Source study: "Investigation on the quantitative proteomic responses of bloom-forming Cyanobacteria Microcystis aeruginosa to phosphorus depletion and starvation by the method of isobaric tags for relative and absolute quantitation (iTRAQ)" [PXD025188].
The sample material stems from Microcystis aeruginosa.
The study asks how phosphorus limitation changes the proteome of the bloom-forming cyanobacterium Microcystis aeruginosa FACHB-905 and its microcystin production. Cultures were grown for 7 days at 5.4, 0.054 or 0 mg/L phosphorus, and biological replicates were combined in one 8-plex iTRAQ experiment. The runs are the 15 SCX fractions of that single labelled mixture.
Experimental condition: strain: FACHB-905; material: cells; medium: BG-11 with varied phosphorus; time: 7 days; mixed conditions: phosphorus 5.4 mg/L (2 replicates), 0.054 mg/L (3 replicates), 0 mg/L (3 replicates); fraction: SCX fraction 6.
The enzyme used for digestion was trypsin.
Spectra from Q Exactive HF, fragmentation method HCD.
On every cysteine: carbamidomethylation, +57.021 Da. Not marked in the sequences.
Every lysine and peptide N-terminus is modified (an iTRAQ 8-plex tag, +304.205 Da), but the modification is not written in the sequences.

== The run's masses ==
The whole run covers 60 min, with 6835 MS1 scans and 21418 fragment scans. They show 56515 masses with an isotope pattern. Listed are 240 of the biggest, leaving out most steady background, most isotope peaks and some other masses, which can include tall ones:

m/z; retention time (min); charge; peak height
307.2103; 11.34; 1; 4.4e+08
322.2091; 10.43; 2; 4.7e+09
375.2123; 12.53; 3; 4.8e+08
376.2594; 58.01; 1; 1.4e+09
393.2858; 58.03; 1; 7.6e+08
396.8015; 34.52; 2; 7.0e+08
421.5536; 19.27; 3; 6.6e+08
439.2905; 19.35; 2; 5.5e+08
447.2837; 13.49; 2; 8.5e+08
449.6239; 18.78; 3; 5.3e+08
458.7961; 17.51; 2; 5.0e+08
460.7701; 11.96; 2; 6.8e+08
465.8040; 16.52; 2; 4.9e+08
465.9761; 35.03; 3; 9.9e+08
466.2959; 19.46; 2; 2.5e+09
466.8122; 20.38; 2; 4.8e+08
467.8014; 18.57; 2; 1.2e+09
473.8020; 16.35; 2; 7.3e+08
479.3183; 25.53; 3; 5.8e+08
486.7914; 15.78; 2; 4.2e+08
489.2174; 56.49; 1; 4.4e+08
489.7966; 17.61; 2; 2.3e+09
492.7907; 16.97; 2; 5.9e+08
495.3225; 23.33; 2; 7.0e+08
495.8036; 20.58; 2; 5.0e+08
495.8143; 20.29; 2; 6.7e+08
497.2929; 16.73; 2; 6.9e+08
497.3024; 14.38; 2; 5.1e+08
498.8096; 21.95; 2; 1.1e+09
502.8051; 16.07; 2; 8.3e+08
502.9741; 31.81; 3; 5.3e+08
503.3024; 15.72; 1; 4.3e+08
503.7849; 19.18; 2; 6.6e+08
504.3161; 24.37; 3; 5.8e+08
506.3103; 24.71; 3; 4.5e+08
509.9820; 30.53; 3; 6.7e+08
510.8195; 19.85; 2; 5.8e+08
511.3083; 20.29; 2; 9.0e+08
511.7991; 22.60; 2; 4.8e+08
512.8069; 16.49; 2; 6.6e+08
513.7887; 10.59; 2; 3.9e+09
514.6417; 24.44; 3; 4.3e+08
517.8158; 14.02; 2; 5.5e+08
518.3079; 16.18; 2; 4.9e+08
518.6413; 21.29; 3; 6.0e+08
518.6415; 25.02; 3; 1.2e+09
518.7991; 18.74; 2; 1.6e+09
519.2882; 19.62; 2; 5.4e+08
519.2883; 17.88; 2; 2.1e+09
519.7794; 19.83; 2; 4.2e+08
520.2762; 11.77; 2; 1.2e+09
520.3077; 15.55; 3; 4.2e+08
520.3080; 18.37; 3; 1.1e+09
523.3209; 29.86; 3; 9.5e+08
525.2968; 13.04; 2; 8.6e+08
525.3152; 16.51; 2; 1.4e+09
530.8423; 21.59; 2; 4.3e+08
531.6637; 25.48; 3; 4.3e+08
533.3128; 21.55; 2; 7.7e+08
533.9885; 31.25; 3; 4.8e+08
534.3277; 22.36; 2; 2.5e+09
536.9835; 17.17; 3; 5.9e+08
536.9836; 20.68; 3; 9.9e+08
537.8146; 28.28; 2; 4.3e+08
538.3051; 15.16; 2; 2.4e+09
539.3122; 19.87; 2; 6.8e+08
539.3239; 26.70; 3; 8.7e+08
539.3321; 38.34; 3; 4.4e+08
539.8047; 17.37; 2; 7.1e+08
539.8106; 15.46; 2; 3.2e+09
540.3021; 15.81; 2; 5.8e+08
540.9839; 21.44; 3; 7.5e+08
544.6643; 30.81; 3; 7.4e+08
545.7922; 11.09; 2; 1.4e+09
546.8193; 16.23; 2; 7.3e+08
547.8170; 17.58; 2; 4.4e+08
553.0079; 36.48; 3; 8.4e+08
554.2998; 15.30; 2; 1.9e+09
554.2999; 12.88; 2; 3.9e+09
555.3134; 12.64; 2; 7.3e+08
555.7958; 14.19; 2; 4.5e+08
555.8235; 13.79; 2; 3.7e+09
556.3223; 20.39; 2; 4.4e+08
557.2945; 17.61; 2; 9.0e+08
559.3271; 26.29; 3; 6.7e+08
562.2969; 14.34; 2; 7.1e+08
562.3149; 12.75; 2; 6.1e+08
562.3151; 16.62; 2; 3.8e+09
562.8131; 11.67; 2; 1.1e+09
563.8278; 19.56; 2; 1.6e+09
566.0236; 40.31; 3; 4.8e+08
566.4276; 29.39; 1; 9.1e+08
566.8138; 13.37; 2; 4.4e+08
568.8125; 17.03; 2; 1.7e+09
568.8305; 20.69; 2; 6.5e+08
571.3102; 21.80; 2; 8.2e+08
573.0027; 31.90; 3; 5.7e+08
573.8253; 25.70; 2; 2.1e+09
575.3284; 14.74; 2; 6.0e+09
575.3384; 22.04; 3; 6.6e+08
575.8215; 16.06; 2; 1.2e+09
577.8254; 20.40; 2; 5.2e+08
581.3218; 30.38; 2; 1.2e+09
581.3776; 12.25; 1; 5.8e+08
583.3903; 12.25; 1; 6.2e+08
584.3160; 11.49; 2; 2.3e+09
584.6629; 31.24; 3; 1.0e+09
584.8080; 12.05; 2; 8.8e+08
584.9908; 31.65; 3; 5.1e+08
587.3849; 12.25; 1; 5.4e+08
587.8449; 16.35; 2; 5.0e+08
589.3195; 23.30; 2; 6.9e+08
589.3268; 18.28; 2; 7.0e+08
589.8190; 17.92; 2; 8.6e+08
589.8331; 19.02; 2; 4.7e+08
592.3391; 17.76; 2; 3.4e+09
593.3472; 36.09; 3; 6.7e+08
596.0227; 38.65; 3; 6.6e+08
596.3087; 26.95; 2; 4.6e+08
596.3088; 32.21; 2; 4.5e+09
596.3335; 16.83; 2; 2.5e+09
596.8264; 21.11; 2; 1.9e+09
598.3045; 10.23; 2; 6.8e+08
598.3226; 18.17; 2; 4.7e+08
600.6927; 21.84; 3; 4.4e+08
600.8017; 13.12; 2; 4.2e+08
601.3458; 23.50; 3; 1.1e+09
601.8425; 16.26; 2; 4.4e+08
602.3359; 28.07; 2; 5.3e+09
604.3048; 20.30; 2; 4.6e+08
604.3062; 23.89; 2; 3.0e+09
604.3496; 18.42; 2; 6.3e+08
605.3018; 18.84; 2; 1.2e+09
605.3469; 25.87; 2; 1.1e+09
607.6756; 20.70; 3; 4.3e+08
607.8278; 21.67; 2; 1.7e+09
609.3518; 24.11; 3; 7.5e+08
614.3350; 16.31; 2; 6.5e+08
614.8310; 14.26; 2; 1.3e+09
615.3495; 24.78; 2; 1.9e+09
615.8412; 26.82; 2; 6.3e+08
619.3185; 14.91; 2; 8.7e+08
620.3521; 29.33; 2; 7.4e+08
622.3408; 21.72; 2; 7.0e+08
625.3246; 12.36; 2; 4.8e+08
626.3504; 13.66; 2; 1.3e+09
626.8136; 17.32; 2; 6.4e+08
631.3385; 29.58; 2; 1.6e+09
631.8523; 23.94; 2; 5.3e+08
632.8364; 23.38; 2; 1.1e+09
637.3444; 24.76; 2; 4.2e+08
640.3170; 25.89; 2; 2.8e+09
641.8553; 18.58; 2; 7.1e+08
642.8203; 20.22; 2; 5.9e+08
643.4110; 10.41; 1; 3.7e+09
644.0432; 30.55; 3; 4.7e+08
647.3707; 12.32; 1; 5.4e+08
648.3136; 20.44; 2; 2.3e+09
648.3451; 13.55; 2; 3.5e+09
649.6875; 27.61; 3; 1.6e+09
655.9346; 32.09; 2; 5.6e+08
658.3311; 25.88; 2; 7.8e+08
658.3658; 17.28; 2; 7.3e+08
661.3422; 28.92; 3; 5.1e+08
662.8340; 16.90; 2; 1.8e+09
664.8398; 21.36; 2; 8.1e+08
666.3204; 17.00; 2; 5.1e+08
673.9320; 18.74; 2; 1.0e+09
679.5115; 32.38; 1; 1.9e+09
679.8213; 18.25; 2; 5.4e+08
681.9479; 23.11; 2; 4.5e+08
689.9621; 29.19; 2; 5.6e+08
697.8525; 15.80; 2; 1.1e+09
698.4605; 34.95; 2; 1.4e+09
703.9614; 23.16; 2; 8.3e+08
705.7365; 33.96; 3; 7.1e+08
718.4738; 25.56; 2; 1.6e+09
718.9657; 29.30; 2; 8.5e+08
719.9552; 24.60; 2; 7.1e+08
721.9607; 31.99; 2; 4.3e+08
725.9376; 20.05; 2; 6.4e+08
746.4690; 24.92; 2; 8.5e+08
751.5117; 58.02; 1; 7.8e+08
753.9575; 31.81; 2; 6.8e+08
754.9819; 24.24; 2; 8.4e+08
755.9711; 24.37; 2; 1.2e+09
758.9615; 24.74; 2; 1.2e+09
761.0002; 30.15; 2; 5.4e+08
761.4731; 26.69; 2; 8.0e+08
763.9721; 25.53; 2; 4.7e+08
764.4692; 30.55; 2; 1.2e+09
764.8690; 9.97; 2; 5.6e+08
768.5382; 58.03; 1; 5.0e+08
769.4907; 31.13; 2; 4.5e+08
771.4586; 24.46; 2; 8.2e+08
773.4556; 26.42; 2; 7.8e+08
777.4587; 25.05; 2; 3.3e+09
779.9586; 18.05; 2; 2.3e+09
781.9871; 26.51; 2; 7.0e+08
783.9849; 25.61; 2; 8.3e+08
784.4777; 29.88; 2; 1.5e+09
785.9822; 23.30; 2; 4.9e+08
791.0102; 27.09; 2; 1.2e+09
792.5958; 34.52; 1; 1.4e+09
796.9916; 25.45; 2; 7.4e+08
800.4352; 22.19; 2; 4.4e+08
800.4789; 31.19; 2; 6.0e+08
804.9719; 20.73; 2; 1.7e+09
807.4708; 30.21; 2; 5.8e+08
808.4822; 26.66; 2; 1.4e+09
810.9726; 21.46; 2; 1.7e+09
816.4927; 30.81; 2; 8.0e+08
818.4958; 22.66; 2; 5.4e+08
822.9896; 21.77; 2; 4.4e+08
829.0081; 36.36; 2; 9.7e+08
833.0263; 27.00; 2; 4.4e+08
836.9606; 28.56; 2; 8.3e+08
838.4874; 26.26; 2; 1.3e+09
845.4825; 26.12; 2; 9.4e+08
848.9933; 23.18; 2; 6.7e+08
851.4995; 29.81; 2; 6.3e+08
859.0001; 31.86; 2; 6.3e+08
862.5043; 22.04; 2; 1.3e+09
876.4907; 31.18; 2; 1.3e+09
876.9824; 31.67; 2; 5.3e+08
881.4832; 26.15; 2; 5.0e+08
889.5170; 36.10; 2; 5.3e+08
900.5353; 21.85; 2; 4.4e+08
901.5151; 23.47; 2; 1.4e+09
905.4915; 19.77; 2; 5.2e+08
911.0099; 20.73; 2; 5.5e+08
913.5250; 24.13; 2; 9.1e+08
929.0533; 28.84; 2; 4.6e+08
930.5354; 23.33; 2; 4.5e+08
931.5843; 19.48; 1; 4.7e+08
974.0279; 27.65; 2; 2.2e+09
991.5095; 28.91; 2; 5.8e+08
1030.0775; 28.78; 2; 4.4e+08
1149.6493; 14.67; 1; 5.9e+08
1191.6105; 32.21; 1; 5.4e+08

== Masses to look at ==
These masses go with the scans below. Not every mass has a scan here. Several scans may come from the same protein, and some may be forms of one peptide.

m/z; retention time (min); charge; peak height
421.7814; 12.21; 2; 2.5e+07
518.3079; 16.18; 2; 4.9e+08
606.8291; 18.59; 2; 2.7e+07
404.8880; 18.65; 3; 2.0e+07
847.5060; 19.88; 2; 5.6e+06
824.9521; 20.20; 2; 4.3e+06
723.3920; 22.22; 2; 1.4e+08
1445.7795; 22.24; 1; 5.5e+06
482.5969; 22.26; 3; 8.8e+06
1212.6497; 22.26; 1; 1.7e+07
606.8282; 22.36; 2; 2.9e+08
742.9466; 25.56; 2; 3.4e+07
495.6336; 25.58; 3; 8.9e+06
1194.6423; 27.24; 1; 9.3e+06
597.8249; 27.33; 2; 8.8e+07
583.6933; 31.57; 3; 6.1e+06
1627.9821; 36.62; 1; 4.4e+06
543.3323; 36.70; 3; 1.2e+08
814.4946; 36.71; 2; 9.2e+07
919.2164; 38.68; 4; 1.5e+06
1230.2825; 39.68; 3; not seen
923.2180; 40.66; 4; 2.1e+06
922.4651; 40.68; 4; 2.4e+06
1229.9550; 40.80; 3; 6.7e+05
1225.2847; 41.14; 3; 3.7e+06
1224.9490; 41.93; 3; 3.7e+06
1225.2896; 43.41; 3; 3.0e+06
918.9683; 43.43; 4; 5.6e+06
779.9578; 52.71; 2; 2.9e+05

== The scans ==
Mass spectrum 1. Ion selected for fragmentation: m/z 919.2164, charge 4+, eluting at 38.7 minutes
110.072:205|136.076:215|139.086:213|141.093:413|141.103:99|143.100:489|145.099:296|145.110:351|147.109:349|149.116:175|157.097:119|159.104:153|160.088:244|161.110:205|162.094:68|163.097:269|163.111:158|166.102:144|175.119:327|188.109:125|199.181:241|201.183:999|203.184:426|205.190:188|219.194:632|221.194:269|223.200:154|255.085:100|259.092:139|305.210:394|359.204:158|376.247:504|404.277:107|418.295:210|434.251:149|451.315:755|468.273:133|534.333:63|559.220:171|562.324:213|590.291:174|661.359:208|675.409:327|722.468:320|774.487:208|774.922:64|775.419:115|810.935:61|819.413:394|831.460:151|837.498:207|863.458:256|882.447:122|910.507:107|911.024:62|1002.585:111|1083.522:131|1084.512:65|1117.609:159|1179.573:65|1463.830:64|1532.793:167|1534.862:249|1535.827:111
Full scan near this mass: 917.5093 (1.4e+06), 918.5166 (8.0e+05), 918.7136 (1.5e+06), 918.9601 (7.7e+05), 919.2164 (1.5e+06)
Explained peaks: 376.25 b1; 175.12 y1; 136.08 imm(Y); 110.07 imm(H); 590.29 b8^2+; 359.20 y3; 1083.52 y9; 882.45 y7; 1179.57 b8
Putative peptide: AAEYMTHAPLGSLNSVGGVITDVNSFNYVSPR isolated at M+3
Match confidence: tentative
Runners-up: AAEYMTHAPLGSLN[Deamidated]SVGGVITDVNSFNYVSPR isolated at M+2 [speculative]
Deamidation and a 13C precursor both add about 1 Da.
From: Photosystem II CP43 reaction center protein (psbC, B0JR68), if the peptide is right

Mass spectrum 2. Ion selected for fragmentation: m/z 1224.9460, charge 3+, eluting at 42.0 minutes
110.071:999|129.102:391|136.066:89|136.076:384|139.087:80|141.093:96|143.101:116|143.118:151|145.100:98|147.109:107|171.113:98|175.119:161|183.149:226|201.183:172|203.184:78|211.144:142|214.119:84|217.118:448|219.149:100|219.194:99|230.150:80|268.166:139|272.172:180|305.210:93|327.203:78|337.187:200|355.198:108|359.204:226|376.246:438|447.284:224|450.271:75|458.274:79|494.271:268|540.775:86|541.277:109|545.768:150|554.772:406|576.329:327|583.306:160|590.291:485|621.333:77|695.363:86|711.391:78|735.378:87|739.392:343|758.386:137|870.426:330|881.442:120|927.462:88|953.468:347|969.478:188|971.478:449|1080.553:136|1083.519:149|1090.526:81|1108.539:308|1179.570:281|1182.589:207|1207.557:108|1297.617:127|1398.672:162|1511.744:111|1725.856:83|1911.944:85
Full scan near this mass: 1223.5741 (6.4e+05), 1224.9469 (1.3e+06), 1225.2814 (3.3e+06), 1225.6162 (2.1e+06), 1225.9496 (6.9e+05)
Explained peaks: 110.07 imm(H); 590.29 b8^2+; 971.48 b6; 376.25 b1; 554.77 b7^2+; 136.08 imm(Y); 953.47 b6-H2O; 739.39 b4; 870.43 b5; 576.33 b3; 1108.54 b7; 1179.57 b8; 359.20 y3; 183.15 internal PL-CO; 447.28 b2; 1182.59 y10; 969.48 y8; 272.17 y2; 1398.67 y12; 175.12 y1; 583.31 internal PLGSLN[Deamidated]; 143.12 internal LG-CO; 545.77 b7-H2O^2+; 1083.52 y9; 211.14 internal PL; 268.17 internal PLG; 758.39 b12-H2O^2+; 1297.62 y11; 881.44 b14^2+; 1511.74 y13; 355.20 internal PLGS; 171.11 internal LG; 305.21 cleaved tag; 735.38 y6; 695.36 b10^2+; 214.12 internal VN; 1090.53 b7-H2O; 458.27 y4; 327.20 internal GGVI; 621.33 y5
Putative peptide: AAEYMTHAPLGSLN[Deamidated]SVGGVITDVNSFNYVSPR isolated at M+1
Match confidence: good
From: Photosystem II CP43 reaction center protein (psbC, B0JR68)

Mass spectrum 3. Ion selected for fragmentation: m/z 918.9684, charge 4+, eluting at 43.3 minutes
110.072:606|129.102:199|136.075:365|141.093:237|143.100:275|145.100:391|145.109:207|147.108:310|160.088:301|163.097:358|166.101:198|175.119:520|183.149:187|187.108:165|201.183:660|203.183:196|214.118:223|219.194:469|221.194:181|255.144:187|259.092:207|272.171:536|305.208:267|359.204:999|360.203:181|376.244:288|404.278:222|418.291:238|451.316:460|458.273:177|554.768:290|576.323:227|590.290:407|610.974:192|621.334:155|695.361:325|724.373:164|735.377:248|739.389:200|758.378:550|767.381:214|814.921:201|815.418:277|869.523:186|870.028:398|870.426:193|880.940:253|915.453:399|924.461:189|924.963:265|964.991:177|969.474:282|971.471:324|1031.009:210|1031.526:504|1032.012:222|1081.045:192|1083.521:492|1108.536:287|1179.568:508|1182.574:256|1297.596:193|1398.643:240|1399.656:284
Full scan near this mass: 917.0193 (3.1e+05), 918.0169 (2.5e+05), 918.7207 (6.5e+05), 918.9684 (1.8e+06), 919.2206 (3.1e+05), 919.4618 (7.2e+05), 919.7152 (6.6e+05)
Explained peaks: 359.20 y3; 110.07 imm(H); 758.38 b12-H2O^2+; 272.17 y2; 175.12 y1; 1179.57 b8; 1083.52 y9; 590.29 b8^2+; 915.45 b15-H2O^2+; 136.08 imm(Y); 695.36 b10^2+; 971.47 b6; 554.77 b7^2+; 376.24 b1; 1108.54 b7; 1399.66 y12 13C; 969.47 y8; 815.42 b13-H2O^2+ 13C; 305.21 cleaved tag; 924.96 b15^2+ 13C; 1182.57 y10; 880.94 b14^2+; 735.38 y6; 1398.64 y12; 576.32 b3; 214.12 internal VN; 767.38 b12^2+; 1031.01 b18^2+; 814.92 b13-H2O^2+; 739.39 b4; 870.43 b5; 1297.60 y11; 924.46 b15^2+; 255.14 y2-NH3; 964.99 b16-H2O^2+; 458.27 y4; 187.11 internal SV; 621.33 y5
Putative peptide: AAEYMTHAPLGSLNSVGGVITDVNSFNYVSPR isolated at M+2
Match confidence: firm
From: Photosystem II CP43 reaction center protein (psbC, B0JR68)

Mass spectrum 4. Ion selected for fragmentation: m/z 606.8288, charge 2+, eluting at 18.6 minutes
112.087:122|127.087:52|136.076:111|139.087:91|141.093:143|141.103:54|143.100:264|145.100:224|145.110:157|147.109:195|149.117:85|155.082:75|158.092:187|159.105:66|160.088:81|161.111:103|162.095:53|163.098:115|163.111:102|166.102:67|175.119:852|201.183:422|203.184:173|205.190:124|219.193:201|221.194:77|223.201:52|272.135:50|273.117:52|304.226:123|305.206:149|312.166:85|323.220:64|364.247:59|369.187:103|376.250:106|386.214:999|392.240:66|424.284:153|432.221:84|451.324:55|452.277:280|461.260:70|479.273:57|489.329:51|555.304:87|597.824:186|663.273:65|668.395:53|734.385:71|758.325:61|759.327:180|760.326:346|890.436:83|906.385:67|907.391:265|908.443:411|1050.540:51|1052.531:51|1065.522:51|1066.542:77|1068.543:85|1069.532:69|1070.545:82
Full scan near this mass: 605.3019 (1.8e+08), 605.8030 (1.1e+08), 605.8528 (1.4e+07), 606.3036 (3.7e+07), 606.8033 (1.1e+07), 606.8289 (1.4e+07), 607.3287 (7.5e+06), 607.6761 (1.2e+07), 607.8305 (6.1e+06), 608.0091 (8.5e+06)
Explained peaks: 175.12 y1; 158.09 y1-NH3; 597.82 parent-H2O^2+; 112.09 imm(R-NH3); 734.39 y6; 461.26 b2-H2O; 392.24 b1; 364.25 a1; 479.27 b2; 273.12 y2-NH3; 272.14 y2-H2O
Putative peptide: SSPFSIDR
Match confidence: good
From: Argininosuccinate synthase (argG, B0JM14)

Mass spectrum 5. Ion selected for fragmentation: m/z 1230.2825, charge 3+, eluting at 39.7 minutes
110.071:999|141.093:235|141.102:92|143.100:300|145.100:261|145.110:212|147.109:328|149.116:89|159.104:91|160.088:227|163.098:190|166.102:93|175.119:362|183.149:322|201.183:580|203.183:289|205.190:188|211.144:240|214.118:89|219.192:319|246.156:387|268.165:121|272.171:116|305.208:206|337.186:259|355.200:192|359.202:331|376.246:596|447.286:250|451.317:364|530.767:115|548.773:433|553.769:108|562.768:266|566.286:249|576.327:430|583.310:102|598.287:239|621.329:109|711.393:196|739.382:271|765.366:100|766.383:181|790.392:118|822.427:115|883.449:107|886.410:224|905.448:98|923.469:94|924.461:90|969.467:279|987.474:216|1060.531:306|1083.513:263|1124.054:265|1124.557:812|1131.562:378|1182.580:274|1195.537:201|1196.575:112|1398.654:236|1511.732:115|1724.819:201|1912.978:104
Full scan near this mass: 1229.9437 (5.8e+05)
Explained peaks: 110.07 imm(H); 376.25 b1; 576.33 b3; 1131.56 b8-CH4SO; 175.12 y1; 359.20 y3; 183.15 internal PL-CO; 1060.53 y20-H2O^2+; 969.47 y8; 1182.58 y10; 739.38 b4; 562.77 b7^2+; 1083.51 y9; 447.29 b2; 211.14 internal PL; 598.29 b8^2+; 1398.65 y12; 886.41 b5; 987.47 b6; 305.21 cleaved tag; 1724.82 y16; 711.39 a4; 766.38 b12-H2O^2+; 268.17 internal PLG; 272.17 y2; 822.43 b5-CH4SO; 1511.73 y13; 621.33 y5; 553.77 b7-H2O^2+; 923.47 b15-H2O^2+; 214.12 internal VN
Putative peptide: AAEYM[Oxidation]THAPLGSLNSVGGVITDVNSFNYVSPR isolated at M+2
Match confidence: good
Runners-up: AAEYM[Oxidation]THAPLGSLN[Deamidated]SVGGVITDVNSFNYVSPR isolated at M+1 [speculative]
Deamidation and a 13C precursor both add about 1 Da.
From: Photosystem II CP43 reaction center protein (psbC, B0JR68)

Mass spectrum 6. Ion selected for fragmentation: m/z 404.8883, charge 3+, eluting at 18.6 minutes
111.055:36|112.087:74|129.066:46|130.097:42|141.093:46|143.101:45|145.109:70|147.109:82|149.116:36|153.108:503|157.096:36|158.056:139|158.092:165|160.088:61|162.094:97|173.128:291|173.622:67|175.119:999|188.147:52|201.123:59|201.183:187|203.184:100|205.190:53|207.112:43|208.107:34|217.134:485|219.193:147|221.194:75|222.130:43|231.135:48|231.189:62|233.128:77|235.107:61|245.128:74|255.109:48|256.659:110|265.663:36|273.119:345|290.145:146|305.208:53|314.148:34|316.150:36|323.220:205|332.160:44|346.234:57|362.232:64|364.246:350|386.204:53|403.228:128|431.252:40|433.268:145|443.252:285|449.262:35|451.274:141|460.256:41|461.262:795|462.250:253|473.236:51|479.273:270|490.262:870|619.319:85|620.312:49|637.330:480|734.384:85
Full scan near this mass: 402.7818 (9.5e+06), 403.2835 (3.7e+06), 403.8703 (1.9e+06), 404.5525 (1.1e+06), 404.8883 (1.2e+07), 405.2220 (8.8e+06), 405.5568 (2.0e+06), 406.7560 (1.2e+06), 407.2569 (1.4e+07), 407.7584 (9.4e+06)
Same neutral mass as scan 4, in a different charge state and at about the same time. Recurring here: that scan's b2, y1 and y6.
Explained peaks: 175.12 y1; 490.26 y4; 461.26 b2-H2O; 217.13 internal PF-CO; 637.33 y5; 364.25 a1; 273.12 y2-NH3; 173.13 internal SI-CO; 479.27 b2; 158.09 y1-NH3; 290.15 y2; 403.23 y3; 734.38 y6; 619.32 y5-H2O; 245.13 internal PF; 112.09 imm(R-NH3); 235.11 internal FS; 201.12 internal SI; 386.20 y3-NH3; 473.24 y4-NH3; 332.16 internal SPF; 207.11 internal FS-CO; 316.15 internal SID; 314.15 internal SPF-H2O
Putative peptide: SSPFSIDR
Match confidence: firm
From: Argininosuccinate synthase (argG, B0JM14)

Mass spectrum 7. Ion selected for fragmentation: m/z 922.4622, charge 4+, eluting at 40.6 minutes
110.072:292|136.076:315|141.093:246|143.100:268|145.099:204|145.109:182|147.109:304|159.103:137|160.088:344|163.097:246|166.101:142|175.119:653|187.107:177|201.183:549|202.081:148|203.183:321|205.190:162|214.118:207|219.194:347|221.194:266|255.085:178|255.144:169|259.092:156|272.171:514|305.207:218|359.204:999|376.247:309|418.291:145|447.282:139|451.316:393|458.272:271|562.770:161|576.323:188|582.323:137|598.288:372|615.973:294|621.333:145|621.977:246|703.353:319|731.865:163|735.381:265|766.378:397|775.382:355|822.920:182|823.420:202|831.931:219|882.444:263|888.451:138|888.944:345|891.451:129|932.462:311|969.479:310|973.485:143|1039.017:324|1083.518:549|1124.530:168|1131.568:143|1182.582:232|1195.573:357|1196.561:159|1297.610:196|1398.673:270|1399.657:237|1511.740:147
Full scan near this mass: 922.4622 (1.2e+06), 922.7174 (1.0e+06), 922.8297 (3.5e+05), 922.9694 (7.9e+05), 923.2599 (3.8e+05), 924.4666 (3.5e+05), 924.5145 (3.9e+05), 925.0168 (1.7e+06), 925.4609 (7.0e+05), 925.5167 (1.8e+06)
Explained peaks: 359.20 y3; 175.12 y1; 1083.52 y9; 272.17 y2; 766.38 b12-H2O^2+; 598.29 b8^2+; 1195.57 b8; 775.38 b12^2+; 888.94 b14^2+; 1039.02 b18^2+; 703.35 b10^2+; 136.08 imm(Y); 932.46 b15^2+; 969.48 y8; 376.25 b1; 110.07 imm(H); 458.27 y4; 1398.67 y12; 735.38 y6; 882.44 y7; 1182.58 y10; 831.93 b13^2+; 214.12 internal VN; 823.42 b13-H2O^2+ 13C; 1297.61 y11; 576.32 b3; 822.92 b13-H2O^2+; 187.11 internal SV; 255.14 y2-NH3; 1124.53 b7; 731.87 b11^2+; 562.77 b7^2+; 202.08 internal NS; 1511.74 y13; 621.33 y5; 973.49 b16-NH3^2+; 1131.57 b8-CH4SO; 447.28 b2; 582.32 internal PLGSLN
Putative peptide: AAEYM[Oxidation]THAPLGSLNSVGGVITDVNSFNYVSPR
Match confidence: firm
From: Photosystem II CP43 reaction center protein (psbC, B0JR68)

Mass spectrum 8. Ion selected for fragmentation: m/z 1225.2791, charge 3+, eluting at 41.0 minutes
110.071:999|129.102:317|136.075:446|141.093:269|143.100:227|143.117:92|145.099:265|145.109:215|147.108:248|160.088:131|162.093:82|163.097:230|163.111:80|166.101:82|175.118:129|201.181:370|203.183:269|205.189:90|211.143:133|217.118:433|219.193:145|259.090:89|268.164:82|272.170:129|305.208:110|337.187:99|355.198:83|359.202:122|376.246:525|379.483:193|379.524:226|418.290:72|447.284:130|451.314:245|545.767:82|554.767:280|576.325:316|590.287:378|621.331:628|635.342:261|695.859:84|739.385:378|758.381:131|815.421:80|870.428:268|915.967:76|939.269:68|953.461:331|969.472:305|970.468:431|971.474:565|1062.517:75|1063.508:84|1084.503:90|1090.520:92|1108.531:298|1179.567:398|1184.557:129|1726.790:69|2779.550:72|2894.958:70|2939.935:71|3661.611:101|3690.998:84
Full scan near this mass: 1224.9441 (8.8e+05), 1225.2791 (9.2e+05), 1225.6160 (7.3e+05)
Explained peaks: 110.07 imm(H); 621.33 y5; 971.47 b6; 376.25 b1; 136.08 imm(Y); 970.47 y8 13C; 1179.57 b8; 739.39 b4; 590.29 b8^2+; 953.46 b6-H2O; 576.33 b3; 969.47 y8; 1108.53 b7; 554.77 b7^2+; 870.43 b5; 211.14 internal PL; 758.38 b12-H2O^2+; 447.28 b2; 272.17 y2; 175.12 y1; 359.20 y3; 305.21 cleaved tag; 1090.52 b7-H2O; 1084.50 y9; 355.20 internal PLGS; 268.16 internal PLG; 545.77 b7-H2O^2+
Putative peptide: AAEYMTHAPLGSLNSVGGVITDVN[Deamidated]SFNYVSPR isolated at M+2
Match confidence: fair
Runners-up: AAEYMTHAPLGSLNSVGGVITDVNSFN[Deamidated]YVSPR isolated at M+2 [speculative]
From: Photosystem II CP43 reaction center protein (psbC, B0JR68)

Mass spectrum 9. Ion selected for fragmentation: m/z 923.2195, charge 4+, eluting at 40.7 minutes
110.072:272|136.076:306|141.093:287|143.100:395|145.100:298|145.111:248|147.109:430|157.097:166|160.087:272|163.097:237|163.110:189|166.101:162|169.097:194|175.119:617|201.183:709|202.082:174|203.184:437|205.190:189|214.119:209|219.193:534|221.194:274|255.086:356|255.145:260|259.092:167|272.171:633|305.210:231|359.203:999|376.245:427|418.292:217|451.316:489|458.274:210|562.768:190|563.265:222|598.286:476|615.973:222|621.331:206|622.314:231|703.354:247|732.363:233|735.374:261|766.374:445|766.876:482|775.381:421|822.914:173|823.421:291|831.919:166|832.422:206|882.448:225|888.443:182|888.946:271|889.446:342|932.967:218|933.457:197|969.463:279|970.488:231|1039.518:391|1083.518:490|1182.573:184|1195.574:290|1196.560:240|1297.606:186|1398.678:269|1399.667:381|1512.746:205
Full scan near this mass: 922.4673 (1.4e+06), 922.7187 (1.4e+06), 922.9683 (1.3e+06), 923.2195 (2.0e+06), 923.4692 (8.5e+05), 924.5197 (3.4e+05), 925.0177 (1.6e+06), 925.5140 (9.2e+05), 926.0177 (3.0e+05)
Explained peaks: 359.20 y3; 272.17 y2; 175.12 y1; 1083.52 y9; 766.88 b12-H2O^2+ 13C; 598.29 b8^2+; 766.37 b12-H2O^2+; 376.25 b1; 775.38 b12^2+; 889.45 b14^2+ 13C; 136.08 imm(Y); 823.42 b13-H2O^2+ 13C; 1195.57 b8; 969.46 y8; 110.07 imm(H); 888.95 b14^2+; 1398.68 y12; 735.37 y6; 255.15 y2-NH3; 703.35 b10^2+; 305.21 cleaved tag; 882.45 y7; 563.27 b7^2+ 13C; 458.27 y4; 214.12 internal VN; 621.33 y5; 832.42 b13^2+ 13C; 169.10 internal AP; 562.77 b7^2+; 1297.61 y11; 1182.57 y10; 202.08 internal NS; 822.91 b13-H2O^2+; 831.92 b13^2+; 157.10 internal VG
Putative peptide: AAEYM[Oxidation]THAPLGSLNSVGGVITDVNSFNYVSPR isolated at M+3
Match confidence: good
Runners-up: AAEYM[Oxidation]THAPLGSLN[Deamidated]SVGGVITDVNSFNYVSPR isolated at M+2 [speculative]
Deamidation and a 13C precursor both add about 1 Da.
From: Photosystem II CP43 reaction center protein (psbC, B0JR68)

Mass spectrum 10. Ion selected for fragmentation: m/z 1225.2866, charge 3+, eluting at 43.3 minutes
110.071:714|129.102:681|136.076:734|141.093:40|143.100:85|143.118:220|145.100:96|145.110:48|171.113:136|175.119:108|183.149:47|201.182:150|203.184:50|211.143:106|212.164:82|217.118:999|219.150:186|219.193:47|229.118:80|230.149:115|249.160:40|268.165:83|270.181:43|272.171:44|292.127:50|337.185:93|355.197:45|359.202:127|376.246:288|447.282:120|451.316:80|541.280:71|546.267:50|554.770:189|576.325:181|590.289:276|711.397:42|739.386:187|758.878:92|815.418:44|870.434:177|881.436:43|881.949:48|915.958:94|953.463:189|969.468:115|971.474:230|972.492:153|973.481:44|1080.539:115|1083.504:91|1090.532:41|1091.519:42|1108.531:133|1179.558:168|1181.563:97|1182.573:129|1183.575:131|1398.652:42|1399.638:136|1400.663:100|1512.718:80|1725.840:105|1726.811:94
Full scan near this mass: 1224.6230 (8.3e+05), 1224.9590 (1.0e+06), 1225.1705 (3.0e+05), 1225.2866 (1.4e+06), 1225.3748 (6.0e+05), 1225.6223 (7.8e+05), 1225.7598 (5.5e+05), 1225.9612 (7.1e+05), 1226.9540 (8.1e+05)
Explained peaks: 136.08 imm(Y); 110.07 imm(H); 376.25 b1; 590.29 b8^2+; 971.47 b6; 143.12 internal LG-CO; 554.77 b7^2+; 953.46 b6-H2O; 739.39 b4; 576.33 b3; 870.43 b5; 1179.56 b8; 171.11 internal LG; 1399.64 y12; 1108.53 b7; 1183.58 y10; 359.20 y3; 447.28 b2; 969.47 y8; 1080.54 b19^2+; 175.12 y1; 211.14 internal PL; 1725.84 y16; 915.96 b15-NH3^2+; 268.17 internal PLG; 1512.72 y13; 183.15 internal PL-CO; 355.20 internal PLGS; 272.17 y2; 270.18 internal GVI; 711.40 a4; 1090.53 b7-H2O
Putative peptide: AAEYMTHAPLGSLNSVGGVITDVN[Deamidated]SFNYVSPR isolated at M+2
Match confidence: speculative
Runners-up: AAEYMTHAPLGSLNSVGGVITDVNSFNYVSPR isolated at M+3 [speculative]; AAEYMTHAPLGSLN[Deamidated]SVGGVITDVNSFNYVSPR isolated at M+2 [speculative]
Deamidation and a 13C precursor both add about 1 Da.
From: Photosystem II CP43 reaction center protein (psbC, B0JR68)

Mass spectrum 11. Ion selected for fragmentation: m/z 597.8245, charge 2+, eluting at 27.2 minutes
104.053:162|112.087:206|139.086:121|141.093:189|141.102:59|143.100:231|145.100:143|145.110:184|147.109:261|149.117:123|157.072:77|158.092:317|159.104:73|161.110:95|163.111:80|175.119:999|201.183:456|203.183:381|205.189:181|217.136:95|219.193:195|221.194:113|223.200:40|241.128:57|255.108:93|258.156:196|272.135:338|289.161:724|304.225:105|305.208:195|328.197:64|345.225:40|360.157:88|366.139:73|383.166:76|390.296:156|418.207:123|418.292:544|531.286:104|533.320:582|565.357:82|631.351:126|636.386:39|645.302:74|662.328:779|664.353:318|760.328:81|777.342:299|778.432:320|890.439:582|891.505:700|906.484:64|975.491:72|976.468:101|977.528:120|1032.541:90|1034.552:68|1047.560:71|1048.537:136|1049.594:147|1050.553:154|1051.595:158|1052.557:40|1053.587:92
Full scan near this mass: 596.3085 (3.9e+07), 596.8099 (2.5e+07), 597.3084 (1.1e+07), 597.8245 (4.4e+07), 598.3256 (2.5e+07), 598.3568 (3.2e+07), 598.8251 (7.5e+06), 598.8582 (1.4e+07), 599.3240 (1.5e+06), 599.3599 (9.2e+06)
Explained peaks: 175.12 y1; 662.33 y5; 289.16 y2; 533.32 b2; 418.29 b1; 272.14 y2-NH3; 664.35 b3; 158.09 y1-NH3; 777.34 y6; 112.09 imm(R-NH3); 104.05 imm(M); 390.30 a1; 418.21 y3; 531.29 y4; 360.16 internal DMI; 760.33 y6-NH3; 645.30 y5-NH3; 906.48 b5
Putative peptide: LDMIENR
Match confidence: firm
From: Argininosuccinate synthase (argG, B0JM14)

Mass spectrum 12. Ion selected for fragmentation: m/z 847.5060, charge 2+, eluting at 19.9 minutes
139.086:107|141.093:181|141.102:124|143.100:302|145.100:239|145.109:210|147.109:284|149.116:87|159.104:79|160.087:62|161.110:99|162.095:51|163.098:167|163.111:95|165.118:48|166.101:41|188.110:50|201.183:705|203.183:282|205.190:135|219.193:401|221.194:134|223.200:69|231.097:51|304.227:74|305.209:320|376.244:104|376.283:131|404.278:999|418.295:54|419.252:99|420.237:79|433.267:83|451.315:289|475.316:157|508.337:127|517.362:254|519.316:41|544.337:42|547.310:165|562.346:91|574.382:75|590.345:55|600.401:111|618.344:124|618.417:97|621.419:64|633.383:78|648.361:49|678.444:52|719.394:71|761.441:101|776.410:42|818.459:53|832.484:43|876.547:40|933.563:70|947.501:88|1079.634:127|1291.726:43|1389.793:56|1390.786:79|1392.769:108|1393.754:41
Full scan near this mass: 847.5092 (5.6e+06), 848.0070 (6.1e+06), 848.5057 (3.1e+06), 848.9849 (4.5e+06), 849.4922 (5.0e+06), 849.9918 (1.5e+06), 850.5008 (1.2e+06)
Explained peaks: 404.28 b1; 305.21 cleaved tag; 451.32 y1; 475.32 b2; 376.28 a1; 508.34 y2; 761.44 b5; 562.35 b3; 633.38 b4; 933.56 y7; 621.42 y3; 818.46 b6; 678.44 y4; 544.34 b3-H2O; 876.55 y6
Putative peptide: VASAQGPTGLGK
Match confidence: firm
From: Photosystem II CP43 reaction center protein (psbC, B0JR68)

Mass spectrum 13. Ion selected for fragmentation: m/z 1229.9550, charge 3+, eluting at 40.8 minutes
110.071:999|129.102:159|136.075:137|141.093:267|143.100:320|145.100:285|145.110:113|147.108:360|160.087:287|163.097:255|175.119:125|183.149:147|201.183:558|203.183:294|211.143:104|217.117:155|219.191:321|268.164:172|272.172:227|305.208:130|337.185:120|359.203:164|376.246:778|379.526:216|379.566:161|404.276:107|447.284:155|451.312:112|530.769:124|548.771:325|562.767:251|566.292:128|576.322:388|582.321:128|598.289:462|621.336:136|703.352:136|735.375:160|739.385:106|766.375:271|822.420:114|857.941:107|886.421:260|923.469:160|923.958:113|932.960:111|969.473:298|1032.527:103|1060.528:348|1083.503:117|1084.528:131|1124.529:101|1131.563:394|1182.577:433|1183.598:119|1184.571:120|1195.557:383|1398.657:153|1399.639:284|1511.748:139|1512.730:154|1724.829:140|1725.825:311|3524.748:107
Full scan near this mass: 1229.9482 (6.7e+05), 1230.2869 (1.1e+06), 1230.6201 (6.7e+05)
Explained peaks: 110.07 imm(H); 376.25 b1; 598.29 b8^2+; 1182.58 y10; 1131.56 b8-CH4SO; 576.32 b3; 1195.56 b8; 1060.53 y20-H2O^2+; 1725.83 y16 13C; 969.47 y8; 766.38 b12-H2O^2+; 886.42 b5; 562.77 b7^2+; 272.17 y2; 268.16 internal PLG; 359.20 y3; 735.38 y6; 923.47 b15-H2O^2+; 447.28 b2; 1398.66 y12; 183.15 internal PL-CO; 1724.83 y16; 1511.75 y13; 136.08 imm(Y); 621.34 y5; 703.35 b10^2+; 582.32 internal PLGSLN; 175.12 y1; 1083.50 y9; 822.42 b5-CH4SO; 923.96 b15-NH3^2+; 739.39 b4; 211.14 internal PL; 1124.53 b7
Putative peptide: AAEYM[Oxidation]THAPLGSLNSVGGVITDVNSFNYVSPR isolated at M+1
Match confidence: fair
Runners-up: AAEYM[Oxidation]THAPLGSLN[Deamidated]SVGGVITDVNSFNYVSPR [speculative]
Deamidation and a 13C precursor both add about 1 Da.
From: Photosystem II CP43 reaction center protein (psbC, B0JR68)

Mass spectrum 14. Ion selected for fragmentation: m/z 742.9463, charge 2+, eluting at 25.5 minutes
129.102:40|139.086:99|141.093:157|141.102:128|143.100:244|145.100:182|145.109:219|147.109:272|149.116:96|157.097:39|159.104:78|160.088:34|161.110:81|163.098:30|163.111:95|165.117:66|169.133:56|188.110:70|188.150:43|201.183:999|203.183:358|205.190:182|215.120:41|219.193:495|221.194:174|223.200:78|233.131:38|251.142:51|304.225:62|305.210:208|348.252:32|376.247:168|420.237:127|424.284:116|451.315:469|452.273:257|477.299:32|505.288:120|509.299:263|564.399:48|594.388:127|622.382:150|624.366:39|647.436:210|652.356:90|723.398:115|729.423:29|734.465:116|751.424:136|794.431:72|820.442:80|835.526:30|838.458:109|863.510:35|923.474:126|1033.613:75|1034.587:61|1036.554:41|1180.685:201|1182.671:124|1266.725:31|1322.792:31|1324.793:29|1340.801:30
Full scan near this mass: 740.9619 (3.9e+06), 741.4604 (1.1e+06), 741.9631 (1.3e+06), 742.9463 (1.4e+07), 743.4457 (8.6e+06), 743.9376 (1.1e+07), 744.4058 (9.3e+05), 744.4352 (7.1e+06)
Explained peaks: 451.32 y1; 509.30 b2; 452.27 b1; 647.44 y3; 305.21 cleaved tag; 622.38 b3; 751.42 b4; 594.39 a3; 424.28 a1; 734.47 y4; 838.46 b5; 820.44 b5-H2O; 1033.61 y7; 863.51 y5
Putative peptide: FGIESPVK
Match confidence: firm
From: Argininosuccinate synthase (argG, B0JM14)

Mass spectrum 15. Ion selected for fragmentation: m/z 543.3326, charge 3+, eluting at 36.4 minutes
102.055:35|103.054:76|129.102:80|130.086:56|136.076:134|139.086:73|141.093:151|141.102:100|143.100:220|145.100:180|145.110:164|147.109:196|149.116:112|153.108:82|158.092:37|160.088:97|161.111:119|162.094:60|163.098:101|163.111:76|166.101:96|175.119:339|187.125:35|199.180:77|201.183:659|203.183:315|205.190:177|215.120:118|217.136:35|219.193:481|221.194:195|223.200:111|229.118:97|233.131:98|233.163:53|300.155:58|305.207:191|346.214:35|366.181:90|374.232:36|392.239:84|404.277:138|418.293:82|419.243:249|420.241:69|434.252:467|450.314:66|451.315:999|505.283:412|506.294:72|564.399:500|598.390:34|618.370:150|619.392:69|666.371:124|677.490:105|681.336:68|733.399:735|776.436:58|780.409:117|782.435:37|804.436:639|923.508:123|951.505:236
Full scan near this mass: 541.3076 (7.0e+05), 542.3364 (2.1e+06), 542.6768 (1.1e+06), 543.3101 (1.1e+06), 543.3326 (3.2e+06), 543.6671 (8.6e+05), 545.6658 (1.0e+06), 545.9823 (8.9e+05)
Explained peaks: 451.32 y1; 733.40 b4; 804.44 b5; 564.40 y2; 434.25 b1; 505.28 b2; 951.51 b6; 618.37 b3; 923.51 a6; 677.49 y3; 300.16 internal AID; 776.44 a5; 102.06 imm(E)
Putative peptide: EAIDAFILK
Match confidence: firm
From: Argininosuccinate synthase (argG, B0JM14)

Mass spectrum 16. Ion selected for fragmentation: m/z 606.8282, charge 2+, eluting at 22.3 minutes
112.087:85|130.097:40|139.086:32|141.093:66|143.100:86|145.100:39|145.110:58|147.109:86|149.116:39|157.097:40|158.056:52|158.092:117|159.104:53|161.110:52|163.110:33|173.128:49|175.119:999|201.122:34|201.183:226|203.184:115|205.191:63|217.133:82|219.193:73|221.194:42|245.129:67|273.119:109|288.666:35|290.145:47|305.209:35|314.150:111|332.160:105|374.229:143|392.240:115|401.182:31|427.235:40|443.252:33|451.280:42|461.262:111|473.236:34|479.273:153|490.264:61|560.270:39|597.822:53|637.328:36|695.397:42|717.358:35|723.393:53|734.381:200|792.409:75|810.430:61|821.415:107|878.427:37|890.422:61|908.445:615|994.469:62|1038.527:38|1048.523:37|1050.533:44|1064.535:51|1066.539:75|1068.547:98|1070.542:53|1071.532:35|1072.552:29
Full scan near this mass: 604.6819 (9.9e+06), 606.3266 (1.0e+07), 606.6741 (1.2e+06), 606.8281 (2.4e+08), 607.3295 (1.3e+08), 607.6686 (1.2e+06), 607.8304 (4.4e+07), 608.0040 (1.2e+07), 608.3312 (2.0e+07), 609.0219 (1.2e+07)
Same precursor as scan 4, but 4 min later. Shared peaks include scan 4's b1, b2, y1 and y6.
Explained peaks: 175.12 y1; 734.38 y6; 479.27 b2; 158.09 y1-NH3; 392.24 b1; 461.26 b2-H2O; 314.15 internal SPF-H2O; 273.12 y2-NH3; 821.42 y7; 332.16 internal SPF; 112.09 imm(R-NH3); 217.13 internal PF-CO; 792.41 b5-H2O; 245.13 internal PF; 810.43 b5; 490.26 y4; 723.39 b4; 597.82 parent-H2O^2+; 173.13 internal SI-CO; 290.15 y2; 695.40 a4; 451.28 a2; 560.27 internal PFSID; 1038.53 b7; 637.33 y5; 717.36 y6-NH3; 305.21 cleaved tag; 201.12 internal SI; 473.24 y4-NH3
Putative peptide: SSPFSIDR
Match confidence: firm
From: Argininosuccinate synthase (argG, B0JM14)

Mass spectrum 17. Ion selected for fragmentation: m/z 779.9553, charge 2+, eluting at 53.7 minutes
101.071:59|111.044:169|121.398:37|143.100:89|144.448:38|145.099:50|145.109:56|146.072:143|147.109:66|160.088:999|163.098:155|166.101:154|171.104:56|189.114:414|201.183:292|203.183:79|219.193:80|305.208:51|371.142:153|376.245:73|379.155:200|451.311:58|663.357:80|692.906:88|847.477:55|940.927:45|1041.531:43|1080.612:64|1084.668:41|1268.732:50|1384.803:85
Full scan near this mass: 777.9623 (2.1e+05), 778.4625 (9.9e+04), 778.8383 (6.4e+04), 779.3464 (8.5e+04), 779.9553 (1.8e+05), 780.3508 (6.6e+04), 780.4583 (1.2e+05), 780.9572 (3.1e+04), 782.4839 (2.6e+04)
Explained peaks: no ion series assigned
Putative peptide: not identified

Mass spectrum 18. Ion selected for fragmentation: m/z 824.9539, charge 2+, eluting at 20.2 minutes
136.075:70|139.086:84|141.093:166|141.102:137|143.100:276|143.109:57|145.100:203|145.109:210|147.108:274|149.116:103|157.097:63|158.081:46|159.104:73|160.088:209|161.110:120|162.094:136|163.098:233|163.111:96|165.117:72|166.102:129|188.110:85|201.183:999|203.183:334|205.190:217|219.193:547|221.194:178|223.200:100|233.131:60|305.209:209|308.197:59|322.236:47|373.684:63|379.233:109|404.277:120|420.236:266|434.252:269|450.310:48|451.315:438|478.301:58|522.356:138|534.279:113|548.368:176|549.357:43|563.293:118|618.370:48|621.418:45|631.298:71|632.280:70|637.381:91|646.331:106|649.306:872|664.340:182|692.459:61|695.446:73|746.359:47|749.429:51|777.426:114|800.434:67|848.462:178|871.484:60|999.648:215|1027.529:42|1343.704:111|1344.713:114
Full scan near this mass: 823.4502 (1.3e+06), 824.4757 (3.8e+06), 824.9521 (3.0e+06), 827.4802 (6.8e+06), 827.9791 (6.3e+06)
Explained peaks: 451.32 y1; 434.25 b1; 305.21 cleaved tag; 664.34 b3; 848.46 b5; 563.29 b2; 777.43 b4; 646.33 b3-H2O; 637.38 y3; 136.08 imm(Y); 800.43 y4; 871.48 y5; 749.43 a4
Putative peptide: EETIAYGEK isolated at M+1
Match confidence: firm
From: Argininosuccinate synthase (argG, B0JM14)

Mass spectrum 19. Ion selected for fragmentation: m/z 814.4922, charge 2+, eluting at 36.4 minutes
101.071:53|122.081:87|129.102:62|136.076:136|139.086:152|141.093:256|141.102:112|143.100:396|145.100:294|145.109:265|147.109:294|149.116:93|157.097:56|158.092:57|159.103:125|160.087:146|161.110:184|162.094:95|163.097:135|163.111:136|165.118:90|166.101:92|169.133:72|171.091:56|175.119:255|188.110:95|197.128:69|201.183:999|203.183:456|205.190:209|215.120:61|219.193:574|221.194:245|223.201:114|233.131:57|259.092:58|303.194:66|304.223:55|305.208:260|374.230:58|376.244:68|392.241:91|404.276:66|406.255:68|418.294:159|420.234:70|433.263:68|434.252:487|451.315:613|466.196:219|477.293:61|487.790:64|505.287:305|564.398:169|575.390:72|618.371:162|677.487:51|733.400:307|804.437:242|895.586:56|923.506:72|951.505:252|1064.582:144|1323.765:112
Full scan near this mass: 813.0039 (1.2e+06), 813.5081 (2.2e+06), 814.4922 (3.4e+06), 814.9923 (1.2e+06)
Same neutral mass as scan 15, in a different charge state and at about the same time. The peaks in common include scan 15's b2, b3, b4, b5, b6, y1, y2 and y3.
Explained peaks: 451.32 y1; 434.25 b1; 733.40 b4; 505.29 b2; 305.21 cleaved tag; 951.51 b6; 804.44 b5; 564.40 y2; 618.37 b3; 1064.58 b7; 923.51 a6; 406.26 a1; 477.29 a2; 895.59 y5; 677.49 y3
Putative peptide: EAIDAFILK
Match confidence: firm
From: Argininosuccinate synthase (argG, B0JM14)

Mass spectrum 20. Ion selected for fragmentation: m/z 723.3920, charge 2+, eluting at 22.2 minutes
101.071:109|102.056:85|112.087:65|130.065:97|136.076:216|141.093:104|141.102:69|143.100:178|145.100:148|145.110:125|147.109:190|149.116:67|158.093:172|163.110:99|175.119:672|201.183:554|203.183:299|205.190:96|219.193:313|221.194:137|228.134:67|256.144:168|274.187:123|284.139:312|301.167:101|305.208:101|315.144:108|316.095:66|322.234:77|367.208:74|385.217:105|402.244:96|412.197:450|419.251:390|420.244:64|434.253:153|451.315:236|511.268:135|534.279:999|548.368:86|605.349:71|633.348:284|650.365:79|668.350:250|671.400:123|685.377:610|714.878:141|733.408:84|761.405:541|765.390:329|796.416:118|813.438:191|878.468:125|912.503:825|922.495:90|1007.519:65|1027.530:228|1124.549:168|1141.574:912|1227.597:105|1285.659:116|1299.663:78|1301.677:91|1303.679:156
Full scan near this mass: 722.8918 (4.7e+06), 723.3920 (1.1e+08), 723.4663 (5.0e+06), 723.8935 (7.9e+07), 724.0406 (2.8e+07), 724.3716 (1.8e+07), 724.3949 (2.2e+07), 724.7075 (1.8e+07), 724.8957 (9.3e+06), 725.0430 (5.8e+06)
Explained peaks: 534.28 b2; 912.50 y7; 175.12 y1; 685.38 y5; 761.41 b4; 412.20 internal QPW; 419.25 b1; 284.14 internal PW; 633.35 b3; 668.35 y5-NH3; 1027.53 y8; 813.44 y6; 158.09 y1-NH3; 256.14 internal PW-CO; 714.88 parent-NH3^2+; 511.27 internal VQPW; 274.19 y2; 796.42 y6-NH3; 101.07 imm(Q); 315.14 internal WQ; 385.22 y3-NH3; 402.24 y3; 733.41 a4; 605.35 a3; 228.13 internal VQ; 112.09 imm(R-NH3)
Putative peptide: NDVQPWQVR
Match confidence: firm
From: Photosystem II CP43 reaction center protein (psbC, B0JR68)

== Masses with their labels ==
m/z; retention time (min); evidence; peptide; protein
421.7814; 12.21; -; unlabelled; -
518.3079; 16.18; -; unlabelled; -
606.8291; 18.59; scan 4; SSPFSIDR; argG
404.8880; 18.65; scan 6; SSPFSIDR; argG
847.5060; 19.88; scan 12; VASAQGPTGLGK; psbC
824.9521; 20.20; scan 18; EETIAYGEK isolated at M+1; argG
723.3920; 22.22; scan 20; NDVQPWQVR; psbC
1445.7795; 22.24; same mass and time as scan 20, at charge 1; NDVQPWQVR; psbC
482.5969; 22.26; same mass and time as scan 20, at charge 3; NDVQPWQVR; psbC
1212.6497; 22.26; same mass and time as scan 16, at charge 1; SSPFSIDR; argG
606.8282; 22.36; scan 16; SSPFSIDR; argG
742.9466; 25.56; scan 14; FGIESPVK; argG
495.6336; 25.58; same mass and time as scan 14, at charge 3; FGIESPVK; argG
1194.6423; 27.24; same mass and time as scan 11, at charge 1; LDMIENR; argG
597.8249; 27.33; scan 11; LDMIENR; argG
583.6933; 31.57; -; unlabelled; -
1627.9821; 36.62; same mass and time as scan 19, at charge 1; EAIDAFILK; argG
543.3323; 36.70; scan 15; EAIDAFILK; argG
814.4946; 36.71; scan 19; EAIDAFILK; argG
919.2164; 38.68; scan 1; AAEYMTHAPLGSLNSVGGVITDVNSFNYVSPR isolated at M+3 (uncertain); psbC, if the peptide is right
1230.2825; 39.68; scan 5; AAEYM[Oxidation]THAPLGSLNSVGGVITDVNSFNYVSPR isolated at M+2; psbC
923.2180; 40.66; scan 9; AAEYM[Oxidation]THAPLGSLNSVGGVITDVNSFNYVSPR isolated at M+3; psbC
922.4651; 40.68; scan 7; AAEYM[Oxidation]THAPLGSLNSVGGVITDVNSFNYVSPR; psbC
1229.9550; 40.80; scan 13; AAEYM[Oxidation]THAPLGSLNSVGGVITDVNSFNYVSPR isolated at M+1 (uncertain); psbC
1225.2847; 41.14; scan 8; AAEYMTHAPLGSLNSVGGVITDVN[Deamidated]SFNYVSPR isolated at M+2 (uncertain); psbC
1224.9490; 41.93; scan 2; AAEYMTHAPLGSLN[Deamidated]SVGGVITDVNSFNYVSPR isolated at M+1; psbC
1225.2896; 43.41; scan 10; AAEYMTHAPLGSLNSVGGVITDVN[Deamidated]SFNYVSPR isolated at M+2 (uncertain); psbC
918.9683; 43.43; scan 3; AAEYMTHAPLGSLNSVGGVITDVNSFNYVSPR isolated at M+2; psbC
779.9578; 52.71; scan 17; unlabelled; -

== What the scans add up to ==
- Scans 2, 3, 5, 7, 8, 9, 10, 12, 13 and 20: 3 peptides of Photosystem II CP43 reaction center protein (psbC, B0JR68). These scans cover residues 315-326, 369-377 and 379-410 of its 460 residues. Scan 1 may belong here too.
- Scans 4, 6, 11, 14, 15, 16, 18 and 19: 5 peptides of Argininosuccinate synthase (argG, B0JM14). These scans cover residues 155-171, 173-180, 258-264 and 324-332 of its 401 residues.